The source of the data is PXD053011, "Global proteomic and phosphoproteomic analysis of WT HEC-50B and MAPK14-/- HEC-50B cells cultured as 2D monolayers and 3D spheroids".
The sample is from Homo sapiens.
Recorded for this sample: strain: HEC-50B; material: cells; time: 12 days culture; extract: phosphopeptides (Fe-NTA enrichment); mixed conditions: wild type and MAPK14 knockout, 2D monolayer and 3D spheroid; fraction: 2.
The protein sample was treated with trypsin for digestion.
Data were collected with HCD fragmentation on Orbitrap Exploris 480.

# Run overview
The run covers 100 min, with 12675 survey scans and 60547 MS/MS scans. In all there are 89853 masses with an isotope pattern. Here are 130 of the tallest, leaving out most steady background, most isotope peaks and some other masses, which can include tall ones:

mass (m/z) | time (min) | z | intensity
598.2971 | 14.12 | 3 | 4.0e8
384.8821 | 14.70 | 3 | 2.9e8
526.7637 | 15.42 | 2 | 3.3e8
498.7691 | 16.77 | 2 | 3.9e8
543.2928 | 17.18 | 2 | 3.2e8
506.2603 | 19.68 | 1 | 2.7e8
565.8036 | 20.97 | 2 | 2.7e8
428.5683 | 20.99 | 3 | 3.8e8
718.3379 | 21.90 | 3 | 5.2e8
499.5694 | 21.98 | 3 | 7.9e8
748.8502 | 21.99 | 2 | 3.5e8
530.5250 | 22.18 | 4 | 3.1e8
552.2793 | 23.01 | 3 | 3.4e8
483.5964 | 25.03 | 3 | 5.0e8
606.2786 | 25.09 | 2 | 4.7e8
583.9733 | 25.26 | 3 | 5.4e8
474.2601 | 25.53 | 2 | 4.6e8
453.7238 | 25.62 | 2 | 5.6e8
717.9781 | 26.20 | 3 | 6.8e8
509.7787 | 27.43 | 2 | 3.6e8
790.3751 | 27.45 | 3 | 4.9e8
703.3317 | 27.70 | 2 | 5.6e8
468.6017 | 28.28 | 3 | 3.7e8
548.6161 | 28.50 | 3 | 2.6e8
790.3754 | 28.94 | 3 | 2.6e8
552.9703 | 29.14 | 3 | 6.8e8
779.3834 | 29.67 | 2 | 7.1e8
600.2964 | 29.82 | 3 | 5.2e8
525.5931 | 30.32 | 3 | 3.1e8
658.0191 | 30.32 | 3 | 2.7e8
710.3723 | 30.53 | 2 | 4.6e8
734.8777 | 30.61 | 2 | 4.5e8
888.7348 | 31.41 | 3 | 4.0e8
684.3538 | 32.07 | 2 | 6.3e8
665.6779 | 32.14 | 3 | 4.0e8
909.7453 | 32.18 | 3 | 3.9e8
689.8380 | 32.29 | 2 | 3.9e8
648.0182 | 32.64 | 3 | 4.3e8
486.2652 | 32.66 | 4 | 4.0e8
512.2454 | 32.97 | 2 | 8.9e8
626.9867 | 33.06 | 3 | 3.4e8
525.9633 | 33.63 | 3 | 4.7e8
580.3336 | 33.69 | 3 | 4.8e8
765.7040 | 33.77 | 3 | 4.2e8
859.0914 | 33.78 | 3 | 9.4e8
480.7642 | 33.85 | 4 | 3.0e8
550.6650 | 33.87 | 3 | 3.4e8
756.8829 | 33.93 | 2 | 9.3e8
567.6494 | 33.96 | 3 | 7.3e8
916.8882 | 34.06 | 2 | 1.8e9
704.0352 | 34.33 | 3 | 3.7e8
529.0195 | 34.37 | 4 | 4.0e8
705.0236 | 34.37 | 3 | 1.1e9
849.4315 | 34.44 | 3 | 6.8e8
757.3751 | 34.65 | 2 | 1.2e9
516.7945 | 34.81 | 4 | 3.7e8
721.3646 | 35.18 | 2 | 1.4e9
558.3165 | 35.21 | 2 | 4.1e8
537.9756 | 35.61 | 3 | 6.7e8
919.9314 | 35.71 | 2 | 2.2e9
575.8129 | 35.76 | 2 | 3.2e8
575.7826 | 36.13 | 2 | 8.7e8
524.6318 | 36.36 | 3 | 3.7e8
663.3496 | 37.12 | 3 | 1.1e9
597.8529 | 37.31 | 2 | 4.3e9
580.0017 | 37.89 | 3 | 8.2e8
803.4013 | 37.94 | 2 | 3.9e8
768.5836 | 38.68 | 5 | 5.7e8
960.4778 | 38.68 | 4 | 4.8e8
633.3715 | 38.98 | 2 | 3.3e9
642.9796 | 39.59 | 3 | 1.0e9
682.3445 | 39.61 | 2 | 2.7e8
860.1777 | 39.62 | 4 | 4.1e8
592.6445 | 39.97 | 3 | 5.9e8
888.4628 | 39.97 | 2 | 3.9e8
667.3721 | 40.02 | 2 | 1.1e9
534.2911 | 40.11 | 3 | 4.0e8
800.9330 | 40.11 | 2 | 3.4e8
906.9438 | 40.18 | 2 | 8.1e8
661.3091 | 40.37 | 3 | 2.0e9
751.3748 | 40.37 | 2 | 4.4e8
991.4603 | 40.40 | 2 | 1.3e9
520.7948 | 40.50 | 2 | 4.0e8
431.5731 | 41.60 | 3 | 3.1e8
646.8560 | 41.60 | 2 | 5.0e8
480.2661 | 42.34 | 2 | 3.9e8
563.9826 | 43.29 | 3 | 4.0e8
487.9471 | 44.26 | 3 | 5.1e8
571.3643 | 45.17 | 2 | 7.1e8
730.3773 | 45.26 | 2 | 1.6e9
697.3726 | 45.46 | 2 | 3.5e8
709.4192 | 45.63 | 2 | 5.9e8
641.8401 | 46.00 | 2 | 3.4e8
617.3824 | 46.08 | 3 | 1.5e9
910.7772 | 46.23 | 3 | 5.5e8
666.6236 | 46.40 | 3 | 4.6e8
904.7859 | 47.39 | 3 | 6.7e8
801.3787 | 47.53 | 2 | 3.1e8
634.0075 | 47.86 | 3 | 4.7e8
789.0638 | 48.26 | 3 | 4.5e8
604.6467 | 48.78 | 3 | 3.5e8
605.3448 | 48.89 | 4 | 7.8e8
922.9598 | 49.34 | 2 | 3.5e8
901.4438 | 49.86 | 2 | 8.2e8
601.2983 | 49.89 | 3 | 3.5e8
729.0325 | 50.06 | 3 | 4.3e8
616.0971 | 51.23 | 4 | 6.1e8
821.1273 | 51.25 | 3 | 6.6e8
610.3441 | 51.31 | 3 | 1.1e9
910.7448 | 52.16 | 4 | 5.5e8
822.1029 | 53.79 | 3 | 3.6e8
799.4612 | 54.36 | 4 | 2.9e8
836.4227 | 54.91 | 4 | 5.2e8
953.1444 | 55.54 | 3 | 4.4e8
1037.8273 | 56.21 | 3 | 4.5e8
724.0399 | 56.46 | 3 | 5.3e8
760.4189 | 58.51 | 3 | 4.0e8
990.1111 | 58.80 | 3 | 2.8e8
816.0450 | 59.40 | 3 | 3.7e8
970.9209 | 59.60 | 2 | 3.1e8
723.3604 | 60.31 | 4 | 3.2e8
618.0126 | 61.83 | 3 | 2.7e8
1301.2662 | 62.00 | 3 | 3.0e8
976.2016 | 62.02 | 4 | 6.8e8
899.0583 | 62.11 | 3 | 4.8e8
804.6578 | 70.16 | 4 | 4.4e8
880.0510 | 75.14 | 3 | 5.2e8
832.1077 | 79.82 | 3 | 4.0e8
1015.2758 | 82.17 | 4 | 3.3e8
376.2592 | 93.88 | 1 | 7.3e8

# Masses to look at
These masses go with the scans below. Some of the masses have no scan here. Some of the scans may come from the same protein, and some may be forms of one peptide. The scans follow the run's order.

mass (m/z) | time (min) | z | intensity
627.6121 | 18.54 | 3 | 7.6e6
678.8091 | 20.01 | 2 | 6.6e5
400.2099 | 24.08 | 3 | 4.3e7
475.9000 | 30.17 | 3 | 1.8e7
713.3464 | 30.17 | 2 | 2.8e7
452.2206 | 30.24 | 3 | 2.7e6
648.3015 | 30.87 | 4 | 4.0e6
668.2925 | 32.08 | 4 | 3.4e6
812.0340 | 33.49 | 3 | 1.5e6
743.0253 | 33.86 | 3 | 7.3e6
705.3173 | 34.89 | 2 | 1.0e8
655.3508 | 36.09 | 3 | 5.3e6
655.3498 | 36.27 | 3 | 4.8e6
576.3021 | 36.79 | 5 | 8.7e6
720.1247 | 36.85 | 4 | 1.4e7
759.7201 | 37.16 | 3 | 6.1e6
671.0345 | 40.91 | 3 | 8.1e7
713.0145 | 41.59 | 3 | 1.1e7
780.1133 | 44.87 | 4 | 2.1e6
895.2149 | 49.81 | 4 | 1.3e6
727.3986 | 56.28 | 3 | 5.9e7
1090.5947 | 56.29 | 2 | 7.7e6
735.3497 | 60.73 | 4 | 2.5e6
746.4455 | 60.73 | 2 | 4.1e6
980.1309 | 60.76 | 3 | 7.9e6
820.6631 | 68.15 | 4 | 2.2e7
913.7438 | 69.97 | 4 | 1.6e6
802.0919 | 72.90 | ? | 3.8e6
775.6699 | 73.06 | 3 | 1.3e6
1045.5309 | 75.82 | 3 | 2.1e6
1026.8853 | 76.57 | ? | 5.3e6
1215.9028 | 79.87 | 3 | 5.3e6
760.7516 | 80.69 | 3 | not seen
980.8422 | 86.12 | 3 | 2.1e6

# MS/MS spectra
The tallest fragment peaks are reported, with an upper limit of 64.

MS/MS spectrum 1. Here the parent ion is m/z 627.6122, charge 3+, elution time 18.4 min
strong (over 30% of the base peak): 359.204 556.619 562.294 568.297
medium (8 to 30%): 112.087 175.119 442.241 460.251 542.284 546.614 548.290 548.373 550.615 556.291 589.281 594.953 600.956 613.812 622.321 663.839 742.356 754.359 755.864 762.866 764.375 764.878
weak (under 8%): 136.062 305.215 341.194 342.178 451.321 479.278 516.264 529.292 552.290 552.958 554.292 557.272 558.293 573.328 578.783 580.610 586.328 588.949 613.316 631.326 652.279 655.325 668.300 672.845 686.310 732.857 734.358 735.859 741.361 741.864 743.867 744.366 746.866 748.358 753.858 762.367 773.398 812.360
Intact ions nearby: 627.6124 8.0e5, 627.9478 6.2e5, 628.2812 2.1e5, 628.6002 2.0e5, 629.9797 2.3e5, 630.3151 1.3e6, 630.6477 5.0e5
Marked peaks: y_3 = 359.204; parent-H3PO4³⁺ = 594.953; y_4-H3PO4 = 442.241; b_8-H3PO4²⁺ = 622.321; y_1 = 175.119; immonium R-NH3 = 112.087; y_6-H3PO4 = 686.310; y_5-H3PO4 = 557.272; b_2-NH3 = 573.328; y_3-NH3 = 342.178; cleaved tag = 305.215; y_3-H2O = 341.194
Leading candidate: (+304.21)-ERPSS(+79.97)REDT(+79.97)PSR
Certainty: 0.45
Not ruled out: (+304.21)-ERPS(+79.97)SREDT(+79.97)PSR [0.40]

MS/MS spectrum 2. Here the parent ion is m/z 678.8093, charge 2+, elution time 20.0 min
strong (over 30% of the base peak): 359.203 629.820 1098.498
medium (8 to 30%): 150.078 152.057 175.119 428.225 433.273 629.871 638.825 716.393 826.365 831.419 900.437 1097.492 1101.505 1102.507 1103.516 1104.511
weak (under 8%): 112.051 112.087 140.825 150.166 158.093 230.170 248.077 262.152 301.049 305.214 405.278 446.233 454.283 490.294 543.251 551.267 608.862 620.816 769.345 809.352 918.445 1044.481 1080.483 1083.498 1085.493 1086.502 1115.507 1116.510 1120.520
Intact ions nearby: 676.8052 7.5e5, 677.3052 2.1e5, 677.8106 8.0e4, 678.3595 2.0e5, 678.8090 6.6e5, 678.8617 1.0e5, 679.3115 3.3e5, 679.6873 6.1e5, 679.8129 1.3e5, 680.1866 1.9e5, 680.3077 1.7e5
Marked peaks: parent-H3PO4²⁺ = 629.820; y_3 = 359.203; b_1 = 433.273; y_4-H3PO4 = 428.225; b_6-H3PO4 = 900.437; y_1 = 175.119; y_8-H3PO4 = 826.365; b_5 = 831.419; b_4 = 716.393; cleaved tag = 305.214; y_5-H3PO4 = 543.251; b_2 = 490.294; y_7-H3PO4 = 769.345; y_2 = 262.152; a_1 = 405.278; y_1-NH3 = 158.093; immonium R-NH3 = 112.087
Leading candidate: (+304.21)-QGPEDS(+79.97)PSR
Certainty: 0.99

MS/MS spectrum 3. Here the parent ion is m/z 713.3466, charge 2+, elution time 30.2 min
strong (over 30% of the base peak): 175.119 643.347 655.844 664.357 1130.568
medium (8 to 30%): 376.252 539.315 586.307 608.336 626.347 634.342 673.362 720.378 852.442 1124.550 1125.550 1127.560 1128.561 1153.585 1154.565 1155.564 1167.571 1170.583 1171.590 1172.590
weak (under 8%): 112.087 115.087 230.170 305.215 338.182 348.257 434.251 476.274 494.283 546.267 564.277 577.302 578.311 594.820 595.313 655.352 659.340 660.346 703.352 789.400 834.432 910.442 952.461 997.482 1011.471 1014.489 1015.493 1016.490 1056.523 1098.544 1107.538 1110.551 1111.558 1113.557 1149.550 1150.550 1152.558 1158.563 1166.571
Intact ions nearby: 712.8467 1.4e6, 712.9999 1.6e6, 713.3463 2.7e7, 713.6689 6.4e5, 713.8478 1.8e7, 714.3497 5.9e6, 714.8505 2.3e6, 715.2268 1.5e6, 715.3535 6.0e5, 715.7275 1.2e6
Marked peaks: parent-H3PO4²⁺ = 664.357; y_1 = 175.119; b_3-H3PO4 = 608.336; b_7-H3PO4 = 1153.585; b_1 = 376.252; y_5 = 720.378; b_2 = 539.315; y_5-NH3 = 703.352; b_5-H3PO4 = 834.432; y_3 = 494.283; immonium R-NH3 = 112.087; int. PEYR = 546.267; a_1 = 348.257; y_6-H3PO4 = 789.400; b_7-H3PO4²⁺ = 577.302; y_7-H3PO4 = 952.461; cleaved tag = 305.215; y_3-H2O = 476.274
Leading candidate: (+304.21)-AYS(+79.97)PEYRR
Certainty: 0.99

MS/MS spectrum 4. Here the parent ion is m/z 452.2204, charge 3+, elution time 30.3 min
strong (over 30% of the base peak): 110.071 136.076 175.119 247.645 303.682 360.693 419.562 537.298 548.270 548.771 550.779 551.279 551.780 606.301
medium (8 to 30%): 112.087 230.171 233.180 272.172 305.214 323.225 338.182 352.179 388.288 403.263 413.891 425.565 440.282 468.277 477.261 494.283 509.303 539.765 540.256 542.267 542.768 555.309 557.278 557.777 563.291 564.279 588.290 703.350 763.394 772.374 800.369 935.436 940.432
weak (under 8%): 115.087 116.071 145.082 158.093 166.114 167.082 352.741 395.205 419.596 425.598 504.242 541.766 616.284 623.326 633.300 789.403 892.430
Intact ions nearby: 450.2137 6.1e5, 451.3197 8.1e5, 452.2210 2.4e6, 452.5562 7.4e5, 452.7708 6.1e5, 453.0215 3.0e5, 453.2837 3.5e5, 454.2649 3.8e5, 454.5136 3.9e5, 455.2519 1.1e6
Relative to scan 3, the neutral mass is about 71.04 Da lighter. Shared peaks include that scan's y_1 and y_3. Shifted by that mass: scan 3's b_2 to 468.277 (b_1 here).
Marked peaks: parent-H3PO4³⁺ = 419.562; y_1 = 175.119; y_3²⁺ = 247.645; y_5²⁺ = 360.693; immonium Y = 136.076; b_2-H3PO4 = 537.298; y_4-NH3 = 606.301; y_3-NH3 = 477.261; immonium R-NH3 = 112.087; cleaved tag = 305.214; y_5-NH3²⁺ = 352.179; b_1 = 468.277; a_1 = 440.282; b_4-H3PO4 = 763.394; y_3 = 494.283; y_5-NH3 = 703.350; y_6-H3PO4²⁺ = 395.205; y_2²⁺ = 166.114; y_1-NH3 = 158.093; y_6-H3PO4 = 789.403; y_4 = 623.326
Leading candidate: (+304.21)-YS(+79.97)PEYRR
Certainty: 0.99

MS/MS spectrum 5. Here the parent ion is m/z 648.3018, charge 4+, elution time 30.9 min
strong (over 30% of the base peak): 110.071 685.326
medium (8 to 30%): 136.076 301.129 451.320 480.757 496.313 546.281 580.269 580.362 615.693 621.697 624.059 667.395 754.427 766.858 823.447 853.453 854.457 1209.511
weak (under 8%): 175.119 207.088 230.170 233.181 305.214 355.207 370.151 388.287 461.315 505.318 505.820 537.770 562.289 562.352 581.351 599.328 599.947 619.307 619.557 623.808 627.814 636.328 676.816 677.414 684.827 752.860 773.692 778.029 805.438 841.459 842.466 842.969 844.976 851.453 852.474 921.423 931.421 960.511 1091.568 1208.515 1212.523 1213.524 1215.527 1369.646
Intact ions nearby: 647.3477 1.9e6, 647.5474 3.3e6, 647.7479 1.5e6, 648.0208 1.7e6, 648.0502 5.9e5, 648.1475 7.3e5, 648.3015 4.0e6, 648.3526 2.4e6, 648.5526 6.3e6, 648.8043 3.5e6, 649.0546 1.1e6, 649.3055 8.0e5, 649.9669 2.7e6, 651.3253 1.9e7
Marked peaks: b_8²⁺ = 685.326; immonium H = 110.071; b_6²⁺ = 546.281; b_9²⁺ = 766.858; y_1 = 451.320; immonium Y = 136.076; y_5-H3PO4 = 823.447; y_3 = 667.395; parent-H3PO4⁴⁺ 13C = 624.059; int. YH = 301.129; y_6-H3PO4²⁺ = 480.757; y_2 = 580.362; y_4 = 754.427; b_8 = 1369.646; parent-H3PO4⁴⁺ = 623.808; y_7-H3PO4²⁺ = 562.289; cleaved tag = 305.214; b_8-NH3²⁺ = 676.816; b_7²⁺ = 627.814; b_3-NH3²⁺ = 355.207; b_2-NH3 = 581.351; b_6-NH3²⁺ = 537.770; b_1 = 461.315; y_5 = 921.423; y_2-H2O = 562.352; y_6-H3PO4 = 960.511
Leading candidate: (+304.21)-RHQYSDYDYHS(+79.97)SSEK(+304.21)
Certainty: 0.95

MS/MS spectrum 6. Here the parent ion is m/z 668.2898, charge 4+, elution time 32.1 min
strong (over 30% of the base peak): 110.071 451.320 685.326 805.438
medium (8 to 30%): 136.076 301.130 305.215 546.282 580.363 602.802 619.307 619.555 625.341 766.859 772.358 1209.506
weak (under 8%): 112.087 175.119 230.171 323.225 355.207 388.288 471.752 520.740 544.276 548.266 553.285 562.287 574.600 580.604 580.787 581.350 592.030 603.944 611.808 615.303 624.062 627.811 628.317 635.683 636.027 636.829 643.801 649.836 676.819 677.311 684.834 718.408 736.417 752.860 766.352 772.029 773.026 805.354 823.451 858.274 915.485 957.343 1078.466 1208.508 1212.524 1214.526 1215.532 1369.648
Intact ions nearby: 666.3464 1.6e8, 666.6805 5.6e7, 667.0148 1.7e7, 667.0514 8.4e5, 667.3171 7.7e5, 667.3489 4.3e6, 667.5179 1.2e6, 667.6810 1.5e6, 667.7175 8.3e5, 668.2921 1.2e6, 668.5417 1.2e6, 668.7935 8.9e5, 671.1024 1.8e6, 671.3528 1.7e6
Compared with scan 5, this peptide measures about 79.95 Da heavier. Shared peaks include scan 5's b_6²⁺, b_7²⁺, b_8, b_8²⁺, b_9²⁺, y_1 and y_2.
Marked peaks: b_8²⁺ = 685.326; immonium H = 110.071; y_1 = 451.320; b_6²⁺ = 546.282; immonium Y = 136.076; b_9²⁺ = 766.859; y_2 = 580.363; cleaved tag = 305.215; int. YH = 301.130; b_7²⁺ 13C = 628.317; y_4-H3PO4 = 736.417; b_8-NH3²⁺ = 676.819; b_7²⁺ = 627.811; b_3-NH3²⁺ = 355.207; b_8 = 1369.648; parent-H3PO4⁴⁺ = 643.801; y_6-H3PO4²⁺ = 520.740; b_2-NH3 = 581.350; immonium R-NH3 = 112.087
Leading candidate: (+304.21)-RHQYSDYDYHS(+79.97)SS(+79.97)EK(+304.21)
Certainty: 0.50
Not ruled out: (+304.21)-RHQYSDYDYHS(+79.97)S(+79.97)SEK(+304.21) [0.35]

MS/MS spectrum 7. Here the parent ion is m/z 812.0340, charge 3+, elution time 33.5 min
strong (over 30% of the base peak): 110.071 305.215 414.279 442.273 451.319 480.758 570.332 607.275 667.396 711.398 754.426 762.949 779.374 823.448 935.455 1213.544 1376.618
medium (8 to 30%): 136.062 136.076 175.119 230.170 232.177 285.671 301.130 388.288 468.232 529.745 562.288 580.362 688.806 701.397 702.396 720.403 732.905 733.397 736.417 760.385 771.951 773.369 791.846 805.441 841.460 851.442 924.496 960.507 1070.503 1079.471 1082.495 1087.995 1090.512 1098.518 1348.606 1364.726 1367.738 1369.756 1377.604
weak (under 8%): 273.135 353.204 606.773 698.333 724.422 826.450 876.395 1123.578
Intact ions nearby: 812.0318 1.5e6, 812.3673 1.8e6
Compared with scan 5, this peptide measures about 156.10 Da lighter. Shared peaks include that scan's y_1, y_2, y_3 and y_4. Moved by the same mass, divided by the ion's charge: scan 5's b_6²⁺ to 468.232 (b_5²⁺ here), b_8 to 1213.544 (b_7 here), b_8²⁺ to 607.275 (b_7²⁺ here), b_9²⁺ to 688.806 (b_8²⁺ here).
Marked peaks: immonium H = 110.071; b_7 = 1213.544; y_5-H3PO4 = 823.448; y_6-H3PO4²⁺ = 480.758; b_7²⁺ = 607.275; b_1 = 442.273; y_4 = 754.426; cleaved tag = 305.215; y_1 = 451.319; b_2 = 570.332; b_5 = 935.455; parent-H3PO4³⁺ = 779.374; b_8 = 1376.618; a_1 = 414.279; y_3 = 667.396; b_5²⁺ = 468.232; y_6-H3PO4 = 960.507; immonium Y = 136.076; b_3 = 733.397; y_2 = 580.362; int. YH = 301.130; y_6²⁺ = 529.745; b_10-H3PO4²⁺ = 791.846; a_8 = 1348.606; y_7-H3PO4²⁺ = 562.288; b_6 = 1098.518; y_4-H2O = 736.417; b_2²⁺ = 285.671; b_8²⁺ = 688.806; int. YH-CO = 273.135; y_7-H3PO4 = 1123.578
Leading candidate: (+304.21)-HQYSDYDYHS(+79.97)SSEK(+304.21)
Certainty: 0.98

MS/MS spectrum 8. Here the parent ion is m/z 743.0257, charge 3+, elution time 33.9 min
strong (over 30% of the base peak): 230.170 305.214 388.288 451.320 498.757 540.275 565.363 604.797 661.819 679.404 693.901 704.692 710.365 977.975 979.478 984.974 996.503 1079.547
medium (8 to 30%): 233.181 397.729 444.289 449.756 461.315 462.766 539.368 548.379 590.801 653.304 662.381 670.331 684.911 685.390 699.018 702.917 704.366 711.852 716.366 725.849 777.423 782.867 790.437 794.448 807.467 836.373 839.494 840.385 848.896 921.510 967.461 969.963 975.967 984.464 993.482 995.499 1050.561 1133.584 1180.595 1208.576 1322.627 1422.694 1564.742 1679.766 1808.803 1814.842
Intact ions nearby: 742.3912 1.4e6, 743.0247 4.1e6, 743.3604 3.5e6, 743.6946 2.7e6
Marked peaks: b_6²⁺ = 498.757; b_7-H3PO4²⁺ = 540.275; y_1 = 451.320; y_2 = 565.363; y_3 = 679.404; parent-H3PO4³⁺ = 710.365; b_6 = 996.503; cleaved tag = 305.214; b_6-NH3 = 979.478; b_8-H3PO4²⁺ = 604.797; b_7-H3PO4 = 1079.547; b_9-H3PO4²⁺ = 661.819; b_10-H3PO4²⁺ = 725.849; b_9-H3PO4 = 1322.627; b_4²⁺ = 397.729; y_4-NH3 = 790.437; b_8-H3PO4 = 1208.576; y_5 = 921.510; b_4 = 794.448; b_11-H3PO4²⁺ = 782.867; b_1 = 461.315; b_4-NH3 = 777.423; y_4 = 807.467; y_3-NH3 = 662.381; b_11-H3PO4 = 1564.742; y_6 = 1050.561; y_7-H3PO4 = 1133.584
Leading candidate: (+304.21)-RFGESDT(+79.97)ENQNNK(+304.21)
Certainty: 0.99

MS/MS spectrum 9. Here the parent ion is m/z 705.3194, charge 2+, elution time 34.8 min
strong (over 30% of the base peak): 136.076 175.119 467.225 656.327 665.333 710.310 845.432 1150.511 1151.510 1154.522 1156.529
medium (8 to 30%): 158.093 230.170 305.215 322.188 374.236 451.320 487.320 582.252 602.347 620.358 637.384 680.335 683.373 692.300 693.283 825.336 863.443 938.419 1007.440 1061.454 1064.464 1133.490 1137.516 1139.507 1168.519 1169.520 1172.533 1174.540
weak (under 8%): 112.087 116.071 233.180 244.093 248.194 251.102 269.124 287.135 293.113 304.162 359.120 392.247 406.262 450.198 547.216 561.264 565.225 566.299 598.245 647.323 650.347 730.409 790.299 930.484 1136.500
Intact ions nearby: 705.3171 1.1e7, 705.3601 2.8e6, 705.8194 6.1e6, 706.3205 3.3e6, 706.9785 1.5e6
Marked peaks: parent-H3PO4²⁺ = 656.327; y_3 = 467.225; y_5 = 710.310; y_1 = 175.119; immonium Y = 136.076; b_5-H3PO4 = 845.432; b_3-H3PO4 = 602.347; y_6 = 825.336; y_5-NH3 = 693.283; b_2-H3PO4 = 487.320; y_5-H2O = 692.300; y_7 = 938.419; cleaved tag = 305.215; y_1-NH3 = 158.093; y_4 = 582.252; immonium R-NH3 = 112.087; y_2-NH3 = 287.135; y_2 = 304.162; int. DQ = 244.093; y_4-NH3 = 565.225; y_3-NH3 = 450.198; int. YE = 293.113; b_4-H3PO4 = 730.409; int. DQD = 359.120
Leading candidate: (+304.21)-S(+79.97)IDQDYER
Certainty: 0.99

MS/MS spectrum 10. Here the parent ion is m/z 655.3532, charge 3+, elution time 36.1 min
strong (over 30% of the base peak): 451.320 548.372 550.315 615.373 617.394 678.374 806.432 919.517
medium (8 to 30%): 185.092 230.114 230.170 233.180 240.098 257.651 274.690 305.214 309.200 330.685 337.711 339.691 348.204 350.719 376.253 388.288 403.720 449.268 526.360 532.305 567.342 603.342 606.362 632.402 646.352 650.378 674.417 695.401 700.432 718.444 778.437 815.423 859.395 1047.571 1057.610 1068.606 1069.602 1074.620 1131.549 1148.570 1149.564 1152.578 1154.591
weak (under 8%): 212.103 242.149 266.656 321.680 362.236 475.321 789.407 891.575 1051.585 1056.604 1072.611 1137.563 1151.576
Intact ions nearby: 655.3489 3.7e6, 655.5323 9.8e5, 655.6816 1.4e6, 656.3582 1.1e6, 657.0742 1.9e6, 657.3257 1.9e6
Marked peaks: y_2 = 548.372; b_5 = 806.432; b_4 = 678.374; y_1 = 451.320; b_3 = 550.315; y_3-H3PO4 = 617.394; b_6 = 919.517; cleaved tag = 305.214; b_2 = 449.268; b_3-H2O = 532.305; a_5 = 778.437; y_2²⁺ = 274.690; a_4 = 650.378; y_4-H3PO4 = 718.444; y_3-H3PO4²⁺ = 309.200; b_7 = 1047.571; int. TQ = 230.114; int. TQ-H2O = 212.103; b_1 = 362.236; b_5-NH3 = 789.407; int. QL = 242.149
Leading candidate: (+304.21)-GSTQQLQTTS(+79.97)PK(+304.21)
Certainty: 0.95

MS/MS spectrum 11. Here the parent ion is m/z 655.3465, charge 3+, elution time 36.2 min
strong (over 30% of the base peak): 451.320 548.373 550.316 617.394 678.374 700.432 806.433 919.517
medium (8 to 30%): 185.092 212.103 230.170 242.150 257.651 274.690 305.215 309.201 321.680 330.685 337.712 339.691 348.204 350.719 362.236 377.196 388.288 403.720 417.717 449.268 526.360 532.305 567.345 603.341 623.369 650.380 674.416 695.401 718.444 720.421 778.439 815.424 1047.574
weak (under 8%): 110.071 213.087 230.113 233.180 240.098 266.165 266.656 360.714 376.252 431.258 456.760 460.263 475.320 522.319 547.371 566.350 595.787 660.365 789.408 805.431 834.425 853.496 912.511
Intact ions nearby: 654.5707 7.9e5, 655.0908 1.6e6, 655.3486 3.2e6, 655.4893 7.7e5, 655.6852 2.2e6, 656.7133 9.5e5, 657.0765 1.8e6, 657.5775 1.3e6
The same precursor as scan 10 and at about the same time. Recurring here: that scan's b_3, b_4, b_5, b_6, b_7, y_1, y_2 and y_2²⁺.
Marked peaks: y_2 = 548.373; b_5 = 806.433; b_4 = 678.374; y_1 = 451.320; b_3 = 550.316; y_3-H3PO4 = 617.394; b_6 = 919.517; b_2 = 449.268; cleaved tag = 305.215; b_3-H2O = 532.305; a_5 = 778.439; y_2²⁺ = 274.690; y_3-H3PO4²⁺ = 309.201; y_4-H3PO4 = 718.444; b_7 = 1047.574; a_4 = 650.380; int. TQ-H2O = 212.103; int. QL = 242.150; b_1 = 362.236; int. TQ = 230.113; b_5-NH3 = 789.408; b_4-H2O = 660.365; b_2-H2O = 431.258; a_3 = 522.319
Leading candidate: (+304.21)-GSTQQLQTTS(+79.97)PK(+304.21)
Certainty: 0.98

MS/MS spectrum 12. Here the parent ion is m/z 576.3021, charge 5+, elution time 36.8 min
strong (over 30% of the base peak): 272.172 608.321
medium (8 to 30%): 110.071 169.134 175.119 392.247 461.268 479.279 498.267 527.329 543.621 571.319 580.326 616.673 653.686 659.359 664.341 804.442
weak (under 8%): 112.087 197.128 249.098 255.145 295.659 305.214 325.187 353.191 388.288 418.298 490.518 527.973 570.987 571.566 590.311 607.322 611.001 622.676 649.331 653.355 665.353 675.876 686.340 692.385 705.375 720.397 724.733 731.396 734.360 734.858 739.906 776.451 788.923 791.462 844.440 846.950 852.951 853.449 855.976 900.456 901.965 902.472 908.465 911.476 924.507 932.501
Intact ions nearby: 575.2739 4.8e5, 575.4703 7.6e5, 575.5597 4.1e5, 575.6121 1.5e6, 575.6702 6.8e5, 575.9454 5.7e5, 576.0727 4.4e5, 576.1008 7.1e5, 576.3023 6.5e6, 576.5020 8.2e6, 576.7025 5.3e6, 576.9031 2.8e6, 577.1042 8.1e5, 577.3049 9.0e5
Marked peaks: b_3 = 608.321; y_2 = 272.172; y_4 = 498.267; immonium H = 110.071; b_2 = 479.279; b_5 = 804.442; a_3 = 580.326; int. PV-CO = 169.134; y_6-H3PO4 = 664.341; b_2-H2O = 461.268; y_1 = 175.119; b_1 = 392.247; b_6 = 932.501; y_2-NH3 = 255.145; b_3-H2O = 590.311; a_5 = 776.451; cleaved tag = 305.214; b_4 = 705.375; y_12-H3PO4²⁺ = 855.976; int. PV = 197.128; int. PVQ = 325.187; y_13³⁺ = 649.331; immonium R-NH3 = 112.087; y_11-H3PO4²⁺ = 791.462; y_13-H3PO4²⁺ = 924.507
Leading candidate: (+304.21)-SSEPVQHEESIRK(+304.21)PS(+79.97)PEPR
Certainty: 0.95

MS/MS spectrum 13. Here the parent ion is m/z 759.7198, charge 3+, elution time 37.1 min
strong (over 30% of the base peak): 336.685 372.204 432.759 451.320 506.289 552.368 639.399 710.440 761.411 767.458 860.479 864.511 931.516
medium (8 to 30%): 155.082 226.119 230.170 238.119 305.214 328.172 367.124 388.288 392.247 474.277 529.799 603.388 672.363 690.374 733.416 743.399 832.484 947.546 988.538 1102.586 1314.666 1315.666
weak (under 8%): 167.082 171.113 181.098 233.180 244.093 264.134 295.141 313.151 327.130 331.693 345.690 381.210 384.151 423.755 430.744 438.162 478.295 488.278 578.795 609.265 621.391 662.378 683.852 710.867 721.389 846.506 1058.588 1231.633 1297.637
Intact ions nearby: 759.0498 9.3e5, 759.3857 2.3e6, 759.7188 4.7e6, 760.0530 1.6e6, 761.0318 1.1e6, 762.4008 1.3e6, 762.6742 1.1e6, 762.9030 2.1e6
Marked peaks: b_5 = 761.411; y_3 = 639.399; b_2 = 506.289; b_6 = 860.479; y_6 = 864.511; y_1 = 451.320; y_2 = 552.368; y_5 = 767.458; y_4 = 710.440; b_7 = 931.516; y_6²⁺ = 432.759; b_4 = 690.374; int. PG = 155.082; a_5 = 733.416; b_1 = 392.247; b_5-H2O = 743.399; y_7-H3PO4²⁺ = 474.277; b_8 = 988.538; cleaved tag = 305.214; b_4-H2O = 672.363; int. PGA = 226.119; y_7-H3PO4 = 947.546; b_11-H3PO4 13C = 1315.666; b_9 = 1102.586; b_11-H3PO4 = 1314.666; a_6 = 832.484; b_2-H2O = 488.278; a_2 = 478.295; b_10 = 1231.633; a_4 = 662.378; y_6-H2O = 846.506; int. NE = 244.093; int. AV = 171.113; y_6-H2O²⁺ = 423.755; int. PGAS = 313.151; y_3-H2O = 621.391
Leading candidate: (+304.21)-SNPSAVAGNET(+79.97)PGASTK(+304.21) via the M+1 peak
Certainty: 0.99

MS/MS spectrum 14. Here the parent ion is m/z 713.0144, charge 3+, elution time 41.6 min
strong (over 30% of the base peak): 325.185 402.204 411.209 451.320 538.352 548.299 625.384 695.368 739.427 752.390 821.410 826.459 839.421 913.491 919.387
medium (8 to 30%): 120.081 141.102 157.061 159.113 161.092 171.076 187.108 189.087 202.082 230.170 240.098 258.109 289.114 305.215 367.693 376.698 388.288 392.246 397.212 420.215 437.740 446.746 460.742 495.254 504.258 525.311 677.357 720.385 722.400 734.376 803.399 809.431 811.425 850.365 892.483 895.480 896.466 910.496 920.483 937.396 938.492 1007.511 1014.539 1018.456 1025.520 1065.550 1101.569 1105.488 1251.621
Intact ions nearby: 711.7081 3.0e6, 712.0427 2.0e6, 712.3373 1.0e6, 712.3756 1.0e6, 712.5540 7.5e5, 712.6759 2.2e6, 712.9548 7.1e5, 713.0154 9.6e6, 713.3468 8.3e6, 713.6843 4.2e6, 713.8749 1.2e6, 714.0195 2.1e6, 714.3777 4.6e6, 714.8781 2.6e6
Marked peaks: y_2 = 538.352; b_6-H2O = 919.387; y_3 = 625.384; y_1 = 451.320; b_6-H3PO4 = 839.421; y_4 = 739.427; y_5 = 826.459; b_5-H3PO4 = 752.390; b_4-H3PO4 = 695.368; b_3-H3PO4 = 548.299; y_6 = 913.491; b_1 = 392.246; int. ST-H2O = 171.076; b_7-H3PO4 = 938.492; b_5 = 850.365; y_4-NH3 = 722.400; b_7-H2O = 1018.456; cleaved tag = 305.215; y_5-NH3 = 809.431; int. SN = 202.082; y_6-NH3 = 896.466; y_8 = 1101.569; immonium F = 120.081; b_6 = 937.396; int. ST = 189.087; b_8-H3PO4 = 1025.520; y_7 = 1014.539; b_8-H2O = 1105.488; int. SV-CO = 159.113; int. ST-CO = 161.092; int. SV = 187.108; int. SSN = 289.114; y_6-H2O = 895.480
Leading candidate: (+304.21)-SSS(+79.97)FGSVSTSSNSSK(+304.21)
Certainty: 0.55
Not ruled out: (+304.21)-SS(+79.97)SFGSVSTSSNSSK(+304.21) [0.40]

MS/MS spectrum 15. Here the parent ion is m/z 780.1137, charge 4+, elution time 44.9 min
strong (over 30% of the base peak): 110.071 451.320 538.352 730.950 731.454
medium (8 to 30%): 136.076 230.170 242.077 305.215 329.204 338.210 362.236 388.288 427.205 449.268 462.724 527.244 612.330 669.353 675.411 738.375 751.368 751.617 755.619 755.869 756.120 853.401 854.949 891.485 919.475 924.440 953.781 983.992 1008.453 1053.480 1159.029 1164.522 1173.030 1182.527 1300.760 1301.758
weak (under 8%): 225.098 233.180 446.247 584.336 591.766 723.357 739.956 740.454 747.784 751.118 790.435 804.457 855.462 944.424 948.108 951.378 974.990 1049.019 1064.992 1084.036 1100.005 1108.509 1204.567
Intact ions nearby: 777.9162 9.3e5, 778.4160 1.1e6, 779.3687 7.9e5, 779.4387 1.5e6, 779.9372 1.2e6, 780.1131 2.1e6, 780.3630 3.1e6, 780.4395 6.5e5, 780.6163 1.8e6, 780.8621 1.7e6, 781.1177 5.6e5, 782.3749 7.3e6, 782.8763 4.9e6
Marked peaks: y_2 = 538.352; immonium H = 110.071; y_1 = 451.320; parent-H3PO4⁴⁺ 13C = 755.869; b_6-H3PO4 = 853.401; y_3²⁺ = 338.210; b_3 = 612.330; parent-H3PO4⁴⁺ 13C2 = 756.120; b_2 = 449.268; b_18-H3PO4²⁺ = 1173.030; y_3 = 675.411; parent-H3PO4⁴⁺ = 755.619; b_7-H3PO4 = 924.440; immonium Y = 136.076; cleaved tag = 305.215; y_5 = 891.485; b_15-H3PO4²⁺ = 1008.453; b_8-H3PO4 = 1053.480; y_13²⁺ = 983.992; b_9-H3PO4 = 1182.527; y_3-H2O²⁺ = 329.204; b_1 = 362.236; y_12²⁺ = 919.475; b_4 = 669.353; b_5-H3PO4 = 738.375; y_11²⁺ = 854.949; y_15²⁺ = 1084.036; b_17-H3PO4²⁺ = 1108.509; b_6 = 951.378; b_16-H3PO4²⁺ = 1064.992; y_18-H3PO4²⁺ = 1204.567; y_4 = 804.457; y_10²⁺ = 790.435; y_5²⁺ = 446.247; a_3 = 584.336; int. HS = 225.098; b_14-H3PO4²⁺ = 944.424; y_13-H2O²⁺ = 974.990
Leading candidate: (+304.21)-GSYGS(+79.97)DAEEEEYRQQLSEHSK(+304.21)
Certainty: 0.99

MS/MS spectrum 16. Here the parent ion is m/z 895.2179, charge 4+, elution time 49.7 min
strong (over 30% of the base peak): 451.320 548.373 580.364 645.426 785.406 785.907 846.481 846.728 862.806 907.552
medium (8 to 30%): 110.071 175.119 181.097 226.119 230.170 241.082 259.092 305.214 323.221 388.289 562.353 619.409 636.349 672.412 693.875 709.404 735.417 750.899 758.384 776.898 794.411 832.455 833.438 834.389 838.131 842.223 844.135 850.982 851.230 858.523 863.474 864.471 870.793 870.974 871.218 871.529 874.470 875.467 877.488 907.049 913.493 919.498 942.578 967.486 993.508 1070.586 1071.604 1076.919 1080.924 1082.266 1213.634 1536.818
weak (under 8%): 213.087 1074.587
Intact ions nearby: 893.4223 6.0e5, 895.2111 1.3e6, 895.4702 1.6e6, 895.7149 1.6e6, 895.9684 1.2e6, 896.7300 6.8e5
Marked peaks: y_1 = 451.320; y_3 = 645.426; y_2 = 548.373; y_11²⁺ 13C = 907.552; y_11²⁺ = 907.049; cleaved tag = 305.214; y_5 = 871.529; b_10-H3PO4²⁺ = 693.875; y_10²⁺ = 858.523; int. PPPAFK(+304.21) = 942.578; b_12-H3PO4²⁺ = 834.389; b_6-H3PO4 = 874.470; y_3²⁺ = 323.221; b_11-H3PO4²⁺ = 750.899; b_4-H2O = 672.412
Leading candidate: (+304.21)-RAASS(+79.97)DQLRDNS(+79.97)PPPAFK(+304.21)PEPPK(+304.21)
Certainty: 0.45
Not ruled out: (+304.21)-RAAS(+79.97)SDQLRDNS(+79.97)PPPAFK(+304.21)PEPPK(+304.21) [0.45]

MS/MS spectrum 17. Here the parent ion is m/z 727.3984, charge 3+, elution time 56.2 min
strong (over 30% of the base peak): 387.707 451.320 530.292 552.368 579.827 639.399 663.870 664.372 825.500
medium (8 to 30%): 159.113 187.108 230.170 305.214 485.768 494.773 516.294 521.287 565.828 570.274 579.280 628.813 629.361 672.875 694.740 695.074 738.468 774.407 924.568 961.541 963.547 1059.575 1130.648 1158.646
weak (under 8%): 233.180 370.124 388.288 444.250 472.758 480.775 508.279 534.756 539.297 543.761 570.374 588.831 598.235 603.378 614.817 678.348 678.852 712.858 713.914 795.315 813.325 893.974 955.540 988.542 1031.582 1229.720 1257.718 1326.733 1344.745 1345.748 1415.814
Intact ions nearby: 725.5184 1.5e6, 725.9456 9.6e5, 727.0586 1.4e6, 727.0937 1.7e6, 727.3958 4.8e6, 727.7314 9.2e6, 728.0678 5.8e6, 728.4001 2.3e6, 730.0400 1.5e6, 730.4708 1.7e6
Marked peaks: y_3 = 639.399; b_8-H3PO4²⁺ = 579.827; b_7-H3PO4²⁺ = 530.292; y_5 = 825.500; y_1 = 451.320; y_2 = 552.368; b_4-H3PO4²⁺ = 387.707; b_9-H3PO4²⁺ = 629.361; b_10-H3PO4²⁺ = 672.875; y_4 = 738.468; b_7-H3PO4 = 1059.575; b_8-H3PO4 = 1158.646; b_6-H3PO4²⁺ = 494.773; y_6 = 924.568; b_7²⁺ = 579.280; parent-H3PO4³⁺ 13C = 695.074; int. VS-CO = 159.113; b_8²⁺ = 628.813; b_7-H2O²⁺ = 570.274; b_4-H3PO4 = 774.407; int. VS = 187.108; parent-H3PO4³⁺ = 694.740; cleaved tag = 305.214; b_10-H2O²⁺ = 712.858; b_9-H3PO4 = 1257.718; b_10-H3PO4 13C = 1345.748; b_5-H3PO4²⁺ = 444.250; b_6-H2O²⁺ = 534.756; b_10-H3PO4 = 1344.745; b_9²⁺ 13C = 678.852; b_6-H3PO4 = 988.542; b_9²⁺ = 678.348; b_6²⁺ = 543.761
Leading candidate: (+304.21)-S(+79.97)REDLTAVVSVSTK(+304.21)
Certainty: 0.99

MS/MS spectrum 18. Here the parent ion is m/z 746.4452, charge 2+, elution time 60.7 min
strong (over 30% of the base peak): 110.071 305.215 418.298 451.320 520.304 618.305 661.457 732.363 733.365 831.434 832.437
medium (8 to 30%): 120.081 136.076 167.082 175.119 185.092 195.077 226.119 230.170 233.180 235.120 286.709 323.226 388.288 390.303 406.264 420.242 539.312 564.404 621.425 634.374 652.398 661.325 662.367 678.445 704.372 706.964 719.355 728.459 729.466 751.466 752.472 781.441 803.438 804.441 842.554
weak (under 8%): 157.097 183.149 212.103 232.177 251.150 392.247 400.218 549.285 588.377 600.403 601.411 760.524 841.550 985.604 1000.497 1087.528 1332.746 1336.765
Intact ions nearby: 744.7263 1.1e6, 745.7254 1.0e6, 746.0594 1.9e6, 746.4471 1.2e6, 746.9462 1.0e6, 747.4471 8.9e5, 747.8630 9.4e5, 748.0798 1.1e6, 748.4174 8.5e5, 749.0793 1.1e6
Marked peaks: y_1 = 451.320; y_3 = 661.457; cleaved tag = 305.215; b_1 = 418.298; b_4 = 831.434; b_3 = 732.363; a_1 = 390.303; b_2 = 661.325; immonium Y = 136.076; y_2 = 564.404; a_3 = 704.372; a_4 = 803.438; y_4 = 760.524
Leading candidate: (+304.21)-IY(+79.97)AVPIK(+304.21)
Certainty: 0.99

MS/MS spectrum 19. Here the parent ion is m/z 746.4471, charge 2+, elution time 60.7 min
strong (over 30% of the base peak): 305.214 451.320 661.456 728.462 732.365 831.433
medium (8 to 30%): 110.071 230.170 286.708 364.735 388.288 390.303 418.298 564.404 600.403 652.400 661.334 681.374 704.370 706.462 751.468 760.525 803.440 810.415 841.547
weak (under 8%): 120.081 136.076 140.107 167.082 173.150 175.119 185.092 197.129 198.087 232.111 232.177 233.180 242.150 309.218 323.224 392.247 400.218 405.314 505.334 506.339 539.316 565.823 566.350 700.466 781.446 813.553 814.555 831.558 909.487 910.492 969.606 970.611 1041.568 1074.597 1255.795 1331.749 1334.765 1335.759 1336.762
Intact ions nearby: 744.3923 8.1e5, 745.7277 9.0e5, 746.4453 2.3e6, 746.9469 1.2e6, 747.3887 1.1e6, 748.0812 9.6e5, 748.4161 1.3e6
Same precursor as scan 18 and at about the same time. Recurring here: that scan's b_1, b_2, b_3, b_4, y_1, y_2, y_3 and y_4.
Marked peaks: y_3 = 661.456; y_1 = 451.320; b_4 = 831.433; b_3 = 732.365; cleaved tag = 305.214; b_1 = 418.298; a_4 = 803.440; b_2 = 661.334; a_1 = 390.303; a_3 = 704.370; y_4 = 760.525; y_2 = 564.404; b_6 = 1041.568; immonium Y = 136.076; int. VP = 197.129; y_6 = 1074.597; y_5 = 831.558
Leading candidate: (+304.21)-IY(+79.97)AVPIK(+304.21)
Certainty: 0.99

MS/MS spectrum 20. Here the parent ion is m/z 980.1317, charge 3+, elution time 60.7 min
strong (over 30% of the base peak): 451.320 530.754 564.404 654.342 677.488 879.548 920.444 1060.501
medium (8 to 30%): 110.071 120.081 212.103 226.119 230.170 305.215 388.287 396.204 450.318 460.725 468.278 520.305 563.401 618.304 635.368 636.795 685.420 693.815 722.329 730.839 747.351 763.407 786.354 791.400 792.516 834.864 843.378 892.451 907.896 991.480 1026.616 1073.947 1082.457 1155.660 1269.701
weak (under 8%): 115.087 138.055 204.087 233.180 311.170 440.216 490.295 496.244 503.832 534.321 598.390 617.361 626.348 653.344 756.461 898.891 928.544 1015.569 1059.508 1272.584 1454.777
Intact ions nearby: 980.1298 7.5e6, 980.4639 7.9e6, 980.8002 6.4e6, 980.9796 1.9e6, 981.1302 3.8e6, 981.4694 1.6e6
Marked peaks: y_1 = 451.320; y_2 = 564.404; b_7-H3PO4 = 1060.501; y_5 = 879.548; b_5 = 920.444; b_3 = 654.342; b_7-H3PO4²⁺ = 530.754; y_3 = 677.488; y_6 = 1026.616; b_4 = 791.400; y_4 = 792.516; immonium H = 110.071; b_6 = 991.480; b_9-H3PO4²⁺ = 636.795; b_5²⁺ = 460.725; b_4²⁺ = 396.204; b_10-H3PO4²⁺ = 693.815; cleaved tag = 305.215; b_11-H3PO4²⁺ = 722.329; y_8 = 1269.701; b_1 = 468.278; b_13-H3PO4²⁺ = 843.378; b_14-H3PO4²⁺ = 907.896; b_12-H3PO4²⁺ = 786.354; y_7 = 1155.660; a_5 = 892.451; b_16²⁺ = 1073.947; b_17-H3PO4²⁺ = 1082.457; a_4 = 763.407; immonium F = 120.081; b_9-H3PO4 = 1272.584; a_3 = 626.348; b_6²⁺ = 496.244; y_10 = 1454.777
Leading candidate: (+304.21)-YGEHEAS(+79.97)PDNGQNEFSDIIK(+304.21)
Certainty: 0.99

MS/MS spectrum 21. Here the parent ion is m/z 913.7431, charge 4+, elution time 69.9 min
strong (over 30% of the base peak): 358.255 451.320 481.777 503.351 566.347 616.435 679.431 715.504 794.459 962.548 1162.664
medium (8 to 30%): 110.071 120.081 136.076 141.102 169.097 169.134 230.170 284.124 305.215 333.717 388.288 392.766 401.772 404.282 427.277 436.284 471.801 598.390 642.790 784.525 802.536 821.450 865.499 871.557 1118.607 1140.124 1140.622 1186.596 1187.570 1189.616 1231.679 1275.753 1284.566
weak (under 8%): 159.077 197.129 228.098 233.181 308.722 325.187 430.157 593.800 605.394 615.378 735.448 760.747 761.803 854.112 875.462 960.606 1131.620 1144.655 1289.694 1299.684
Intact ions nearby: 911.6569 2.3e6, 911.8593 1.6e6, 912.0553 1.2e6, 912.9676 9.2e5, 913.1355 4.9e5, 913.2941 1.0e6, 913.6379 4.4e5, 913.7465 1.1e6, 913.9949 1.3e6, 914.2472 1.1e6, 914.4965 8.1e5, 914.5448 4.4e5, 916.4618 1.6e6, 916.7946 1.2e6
Marked peaks: b_3 = 616.435; y_6 = 962.548; y_1 = 451.320; b_4 = 715.504; y_8 = 1162.664; y_2 = 566.347; b_2 = 503.351; y_6²⁺ = 481.777; y_3 = 679.431; y_4 = 794.459; y_18-NH3²⁺ = 1140.622; int. PAD = 284.124; b_1 = 404.282; y_5 = 865.499; b_5 = 802.536; cleaved tag = 305.215; immonium H = 110.071; int. PA-CO = 141.102; b_19-H3PO4²⁺ = 1140.124; y_9 = 1275.753; int. PA = 169.097; b_6-H3PO4 = 871.557; int. PV-CO = 169.134; b_5-H2O = 784.525; b_9-H3PO4 = 1144.655; int. PV = 197.129; int. PVQ = 325.187; int. AS = 159.077
Leading candidate: (+304.21)-VVLVSS(+79.97)ASDIPVQSHRTSEISIPADLDK(+304.21)
Certainty: 0.35
Not ruled out: (+304.21)-VVLVSSASDIPVQSHRTSEIS(+79.97)IPADLDK(+304.21) [0.30]; (+304.21)-VVLVSSAS(+79.97)DIPVQSHRTSEISIPADLDK(+304.21) [0.25]

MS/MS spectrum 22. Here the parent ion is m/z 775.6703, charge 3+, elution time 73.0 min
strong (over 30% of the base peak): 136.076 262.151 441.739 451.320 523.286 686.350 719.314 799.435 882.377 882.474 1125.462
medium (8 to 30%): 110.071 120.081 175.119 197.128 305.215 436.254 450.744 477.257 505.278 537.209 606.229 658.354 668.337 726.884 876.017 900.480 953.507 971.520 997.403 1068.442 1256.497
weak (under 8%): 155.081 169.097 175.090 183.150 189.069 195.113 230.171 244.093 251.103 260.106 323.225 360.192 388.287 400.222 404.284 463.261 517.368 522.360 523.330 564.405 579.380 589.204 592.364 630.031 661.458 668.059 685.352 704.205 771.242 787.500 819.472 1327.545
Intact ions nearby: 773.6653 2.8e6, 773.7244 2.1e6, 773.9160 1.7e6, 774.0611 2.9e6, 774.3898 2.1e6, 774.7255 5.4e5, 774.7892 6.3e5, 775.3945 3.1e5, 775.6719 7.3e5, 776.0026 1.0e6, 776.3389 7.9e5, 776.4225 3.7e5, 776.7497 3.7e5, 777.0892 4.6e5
Marked peaks: b_3 = 686.350; immonium Y = 136.076; y_10-H3PO4 = 1125.462; y_7-H3PO4 = 882.377; b_2 = 523.286; b_4 = 799.435; y_2 = 262.151; y_6-H3PO4 = 719.314; b_5-H2O = 882.474; y_8-H3PO4 = 997.403; b_5 = 900.480; y_5-H3PO4 = 606.229; b_6 = 971.520; b_1 = 436.254; a_3 = 658.354; y_11-H3PO4 = 1256.497; b_6-H2O = 953.507; b_3-H2O = 668.337; y_9-H3PO4 = 1068.442; b_2-H2O = 505.278; y_4 = 537.209; cleaved tag = 305.215; y_1 = 175.119; int. SY = 251.103; int. GAD = 244.093; y_5 = 704.205; int. AMG = 260.106; y_12-H3PO4 = 1327.545; int. MG = 189.069
Leading candidate: (+304.21)-MSYLTAMGADYLS(+79.97)C(+57.02)DSR
Certainty: 0.99

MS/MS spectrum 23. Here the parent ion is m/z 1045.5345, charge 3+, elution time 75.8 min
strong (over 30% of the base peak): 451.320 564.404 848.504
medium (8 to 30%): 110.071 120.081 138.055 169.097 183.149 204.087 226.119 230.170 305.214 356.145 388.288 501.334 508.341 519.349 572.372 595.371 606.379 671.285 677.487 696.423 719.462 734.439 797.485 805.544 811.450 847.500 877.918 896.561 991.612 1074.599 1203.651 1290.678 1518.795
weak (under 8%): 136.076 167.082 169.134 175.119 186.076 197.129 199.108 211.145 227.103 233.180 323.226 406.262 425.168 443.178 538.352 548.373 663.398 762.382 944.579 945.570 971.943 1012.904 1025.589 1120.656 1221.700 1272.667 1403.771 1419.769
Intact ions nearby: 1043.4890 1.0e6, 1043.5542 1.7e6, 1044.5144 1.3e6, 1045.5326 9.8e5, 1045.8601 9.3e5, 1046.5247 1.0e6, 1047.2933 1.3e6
Marked peaks: b_5 = 848.504; y_1 = 451.320; y_2 = 564.404; b_4 = 719.462; y_3 = 677.487; y_6 = 991.612; b_3 = 606.379; cleaved tag = 305.214; int. EPE = 356.145; b_11 = 1518.795; y_4 = 805.544; int. PEESLD = 671.285; b_7 = 1074.599; b_2-H2O = 501.334; b_2 = 519.349; b_8 = 1203.651; b_9 = 1290.678; int. EP = 227.103; b_1 = 406.262; b_9-H2O = 1272.667; y_7 = 1120.656; b_10 = 1403.771; int. EP-CO = 199.108; int. PEES = 443.178; y_8 = 1221.700; y_10-H3PO4 = 1419.769
Leading candidate: (+304.21)-TLSLEPEESLDVS(+79.97)ETEGEQILK(+304.21)
Certainty: 0.95
Not ruled out: (+304.21)-TLSLEPEESLDVSET(+79.97)EGEQILK(+304.21) [0.05]

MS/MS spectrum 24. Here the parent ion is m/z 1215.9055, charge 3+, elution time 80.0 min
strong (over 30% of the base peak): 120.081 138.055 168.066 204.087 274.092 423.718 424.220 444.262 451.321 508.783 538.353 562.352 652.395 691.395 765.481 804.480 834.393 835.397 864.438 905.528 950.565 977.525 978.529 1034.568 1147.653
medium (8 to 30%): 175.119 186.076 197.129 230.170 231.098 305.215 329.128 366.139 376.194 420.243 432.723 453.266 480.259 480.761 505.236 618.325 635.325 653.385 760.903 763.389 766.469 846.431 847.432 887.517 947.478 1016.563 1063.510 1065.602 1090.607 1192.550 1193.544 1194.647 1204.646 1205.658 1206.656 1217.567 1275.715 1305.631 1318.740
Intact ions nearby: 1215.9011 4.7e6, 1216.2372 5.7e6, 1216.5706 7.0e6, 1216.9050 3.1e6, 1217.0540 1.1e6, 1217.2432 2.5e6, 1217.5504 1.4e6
Marked peaks: b_5 = 864.438; b_6 13C = 978.529; b_6 = 977.525; y_7 = 834.393; b_8 13C2 = 1206.656; b_7 = 1090.607; b_8 13C = 1205.658; y_4 = 505.236; b_3 = 635.325; b_4 = 763.389; b_8 = 1204.646; b_1 = 420.243; y_8 = 947.478; y_5 = 618.325; y_3 = 376.194; y_1 = 175.119; cleaved tag = 305.215; b_5-H2O = 846.431
Leading candidate: (+304.21)-DSQQTLINIPS(+79.97)LNDSDSEIEDISEIESNR
Certainty: 0.30
Not ruled out: (+304.21)-DSQQTLINIPSLNDSDS(+79.97)EIEDISEIESNR [0.30]; (+304.21)-DSQQTLINIPSLNDS(+79.97)DSEIEDISEIESNR [0.30]

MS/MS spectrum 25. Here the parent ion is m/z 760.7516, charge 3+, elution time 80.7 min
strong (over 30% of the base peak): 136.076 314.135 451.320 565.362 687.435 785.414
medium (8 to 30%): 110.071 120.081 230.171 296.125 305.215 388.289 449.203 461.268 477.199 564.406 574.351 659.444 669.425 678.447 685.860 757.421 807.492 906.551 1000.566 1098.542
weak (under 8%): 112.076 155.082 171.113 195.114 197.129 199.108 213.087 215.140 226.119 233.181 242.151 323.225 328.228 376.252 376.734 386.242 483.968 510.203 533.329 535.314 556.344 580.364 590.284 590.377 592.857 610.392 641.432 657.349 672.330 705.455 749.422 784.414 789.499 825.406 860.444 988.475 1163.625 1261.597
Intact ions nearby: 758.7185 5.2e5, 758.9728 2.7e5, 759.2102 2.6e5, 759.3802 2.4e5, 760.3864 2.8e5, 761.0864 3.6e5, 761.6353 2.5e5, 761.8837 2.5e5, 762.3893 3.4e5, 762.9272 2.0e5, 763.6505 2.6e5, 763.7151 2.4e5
Marked peaks: b_4 = 785.414; y_1 = 451.320; y_2 = 565.362; b_4-H3PO4 = 687.435; int. PTD = 314.135; immonium Y = 136.076; b_7 = 1098.542; y_3 = 678.447; y_4 = 807.492; b_3-H3PO4 = 574.351; int. PTD-H2O = 296.125; int. PTDY = 477.199; cleaved tag = 305.215; b_7-H3PO4 = 1000.566; a_4 = 757.421; b_2-H3PO4 = 461.268; y_5 = 906.551; int. PTDYL = 590.284; b_8-H3PO4 = 1163.625; b_8 = 1261.597; int. PT-CO = 171.113; int. PT = 199.108; b_3 = 672.330
Leading candidate: (+304.21)-SS(+79.97)LLPTDYLVEINK(+304.21)
Certainty: 0.75
Not ruled out: (+304.21)-S(+79.97)SLLPTDYLVEINK(+304.21) [0.25]

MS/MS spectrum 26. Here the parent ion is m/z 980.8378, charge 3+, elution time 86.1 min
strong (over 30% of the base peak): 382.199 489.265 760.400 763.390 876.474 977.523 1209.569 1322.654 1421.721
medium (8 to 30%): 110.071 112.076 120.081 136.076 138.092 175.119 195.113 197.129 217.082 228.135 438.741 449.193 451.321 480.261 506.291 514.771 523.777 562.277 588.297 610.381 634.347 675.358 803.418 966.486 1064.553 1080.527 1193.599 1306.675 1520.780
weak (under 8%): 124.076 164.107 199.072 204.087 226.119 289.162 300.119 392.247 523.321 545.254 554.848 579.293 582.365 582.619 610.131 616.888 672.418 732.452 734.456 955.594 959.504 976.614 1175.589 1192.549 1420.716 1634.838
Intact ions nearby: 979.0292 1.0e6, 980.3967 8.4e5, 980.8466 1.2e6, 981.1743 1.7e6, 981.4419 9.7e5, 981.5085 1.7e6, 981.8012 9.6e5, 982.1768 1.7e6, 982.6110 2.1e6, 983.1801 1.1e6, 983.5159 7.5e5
Marked peaks: b_5 = 763.390; b_6 = 876.474; y_10 = 1322.654; y_11 = 1421.721; y_9 = 1209.569; b_7 = 977.523; b_4 = 634.347; y_8 = 1080.527; y_4 = 562.277; b_9 = 1193.599; y_3 = 449.193; y_7 = 966.486; y_5 = 675.358; y_6 = 803.418; immonium Y = 136.076; y_1 = 175.119; b_10 = 1306.675; int. SE = 217.082; y_12 = 1520.780; b_8 = 1064.553; b_3 = 506.291; int. LN = 228.135; y_2 = 289.162; y_13 = 1634.838; b_9-H2O = 1175.589; b_7-H2O = 959.504; b_11 = 1420.716; y_4-NH3 = 545.254; y_9-NH3 = 1192.549; b_1 = 392.247; int. SE-H2O = 199.072
Leading candidate: (+304.21)-SGGQELTSELNVVLENYQLLC(+57.02)NR
Certainty: 0.99

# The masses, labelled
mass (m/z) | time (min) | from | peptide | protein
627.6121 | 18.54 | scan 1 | (+304.21)-ERPSS(+79.97)REDT(+79.97)PSR (site uncertain) | TJP2
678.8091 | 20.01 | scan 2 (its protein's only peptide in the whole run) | (+304.21)-QGPEDS(+79.97)PSR | MLF2 (rests on one peptide)
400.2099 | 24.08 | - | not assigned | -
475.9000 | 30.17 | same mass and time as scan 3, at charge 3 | (+304.21)-AYS(+79.97)PEYRR | TJP2
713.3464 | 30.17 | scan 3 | (+304.21)-AYS(+79.97)PEYRR | TJP2
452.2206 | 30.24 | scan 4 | (+304.21)-YS(+79.97)PEYRR | TJP2
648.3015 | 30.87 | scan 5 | (+304.21)-RHQYSDYDYHS(+79.97)SSEK(+304.21) | TJP2
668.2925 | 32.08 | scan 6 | (+304.21)-RHQYSDYDYHS(+79.97)SS(+79.97)EK(+304.21) (site uncertain) | TJP2
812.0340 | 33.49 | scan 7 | (+304.21)-HQYSDYDYHS(+79.97)SSEK(+304.21) | TJP2
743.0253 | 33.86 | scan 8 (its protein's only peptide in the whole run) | (+304.21)-RFGESDT(+79.97)ENQNNK(+304.21) | EIF2AK1 (rests on one peptide)
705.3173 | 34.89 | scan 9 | (+304.21)-S(+79.97)IDQDYER | TJP2
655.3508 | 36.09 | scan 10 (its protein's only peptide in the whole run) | (+304.21)-GSTQQLQTTS(+79.97)PK(+304.21) | RBM26 (rests on one peptide)
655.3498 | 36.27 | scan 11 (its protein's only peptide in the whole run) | (+304.21)-GSTQQLQTTS(+79.97)PK(+304.21) | RBM26 (rests on one peptide)
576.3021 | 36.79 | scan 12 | (+304.21)-SSEPVQHEESIRK(+304.21)PS(+79.97)PEPR | TJP2
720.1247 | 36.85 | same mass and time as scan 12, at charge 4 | (+304.21)-SSEPVQHEESIRK(+304.21)PS(+79.97)PEPR | TJP2
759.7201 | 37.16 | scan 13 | (+304.21)-SNPSAVAGNET(+79.97)PGASTK(+304.21) via the M+1 peak | TJP2
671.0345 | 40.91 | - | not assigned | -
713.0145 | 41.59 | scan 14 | (+304.21)-SSS(+79.97)FGSVSTSSNSSK(+304.21) (site uncertain) | SNX16
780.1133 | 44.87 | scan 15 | (+304.21)-GSYGS(+79.97)DAEEEEYRQQLSEHSK(+304.21) | TJP2
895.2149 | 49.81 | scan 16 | (+304.21)-RAASS(+79.97)DQLRDNS(+79.97)PPPAFK(+304.21)PEPPK(+304.21) (site uncertain) | TJP2
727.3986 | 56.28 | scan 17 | (+304.21)-S(+79.97)REDLTAVVSVSTK(+304.21) | TJP2
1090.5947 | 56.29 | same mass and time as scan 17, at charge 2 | (+304.21)-S(+79.97)REDLTAVVSVSTK(+304.21) | TJP2
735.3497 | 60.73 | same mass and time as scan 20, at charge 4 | (+304.21)-YGEHEAS(+79.97)PDNGQNEFSDIIK(+304.21) | UTRN
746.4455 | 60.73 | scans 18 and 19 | (+304.21)-IY(+79.97)AVPIK(+304.21) | TJP2
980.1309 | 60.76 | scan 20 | (+304.21)-YGEHEAS(+79.97)PDNGQNEFSDIIK(+304.21) | UTRN
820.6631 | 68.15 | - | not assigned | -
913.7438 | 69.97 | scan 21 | (+304.21)-VVLVSS(+79.97)ASDIPVQSHRTSEISIPADLDK(+304.21) (site uncertain) | UTRN
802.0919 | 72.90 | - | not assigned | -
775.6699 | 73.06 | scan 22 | (+304.21)-MSYLTAMGADYLS(+79.97)C(+57.02)DSR | TJP2
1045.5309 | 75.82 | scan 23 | (+304.21)-TLSLEPEESLDVS(+79.97)ETEGEQILK(+304.21) (site uncertain) | SNX16
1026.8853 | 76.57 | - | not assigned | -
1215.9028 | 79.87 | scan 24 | (+304.21)-DSQQTLINIPS(+79.97)LNDSDSEIEDISEIESNR (site uncertain) | TJP2
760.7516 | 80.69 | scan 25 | (+304.21)-SS(+79.97)LLPTDYLVEINK(+304.21) (site uncertain) | UTRN
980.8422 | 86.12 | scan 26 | (+304.21)-SGGQELTSELNVVLENYQLLC(+57.02)NR | UTRN

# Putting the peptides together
- Scans 1, 3, 4, 5, 6, 7, 9, 12, 13, 15, 16, 17, 18, 19, 22 and 24: 14 peptides of Tight junction protein 2 (TJP2, Q9UDY2). These scans cover residues 244-251, 264-271, 384-412, 420-434, 437-448, 702-715, 901-917, 952-970, 975-997, 1017-1033, 1117-1123 and 1155-1175 of its 1190 residues.
- Scans 14 and 23: 2 peptides of Sorting nexin-16 (SNX16, P57768). These scans cover residues 27-41 and 274-295 of its 344 residues.
- Scans 20, 21, 25 and 26: 4 peptides of Utrophin (UTRN, P46939). These scans cover residues 4-23, 1198-1220, 1865-1878 and 2206-2233 of its 3433 residues.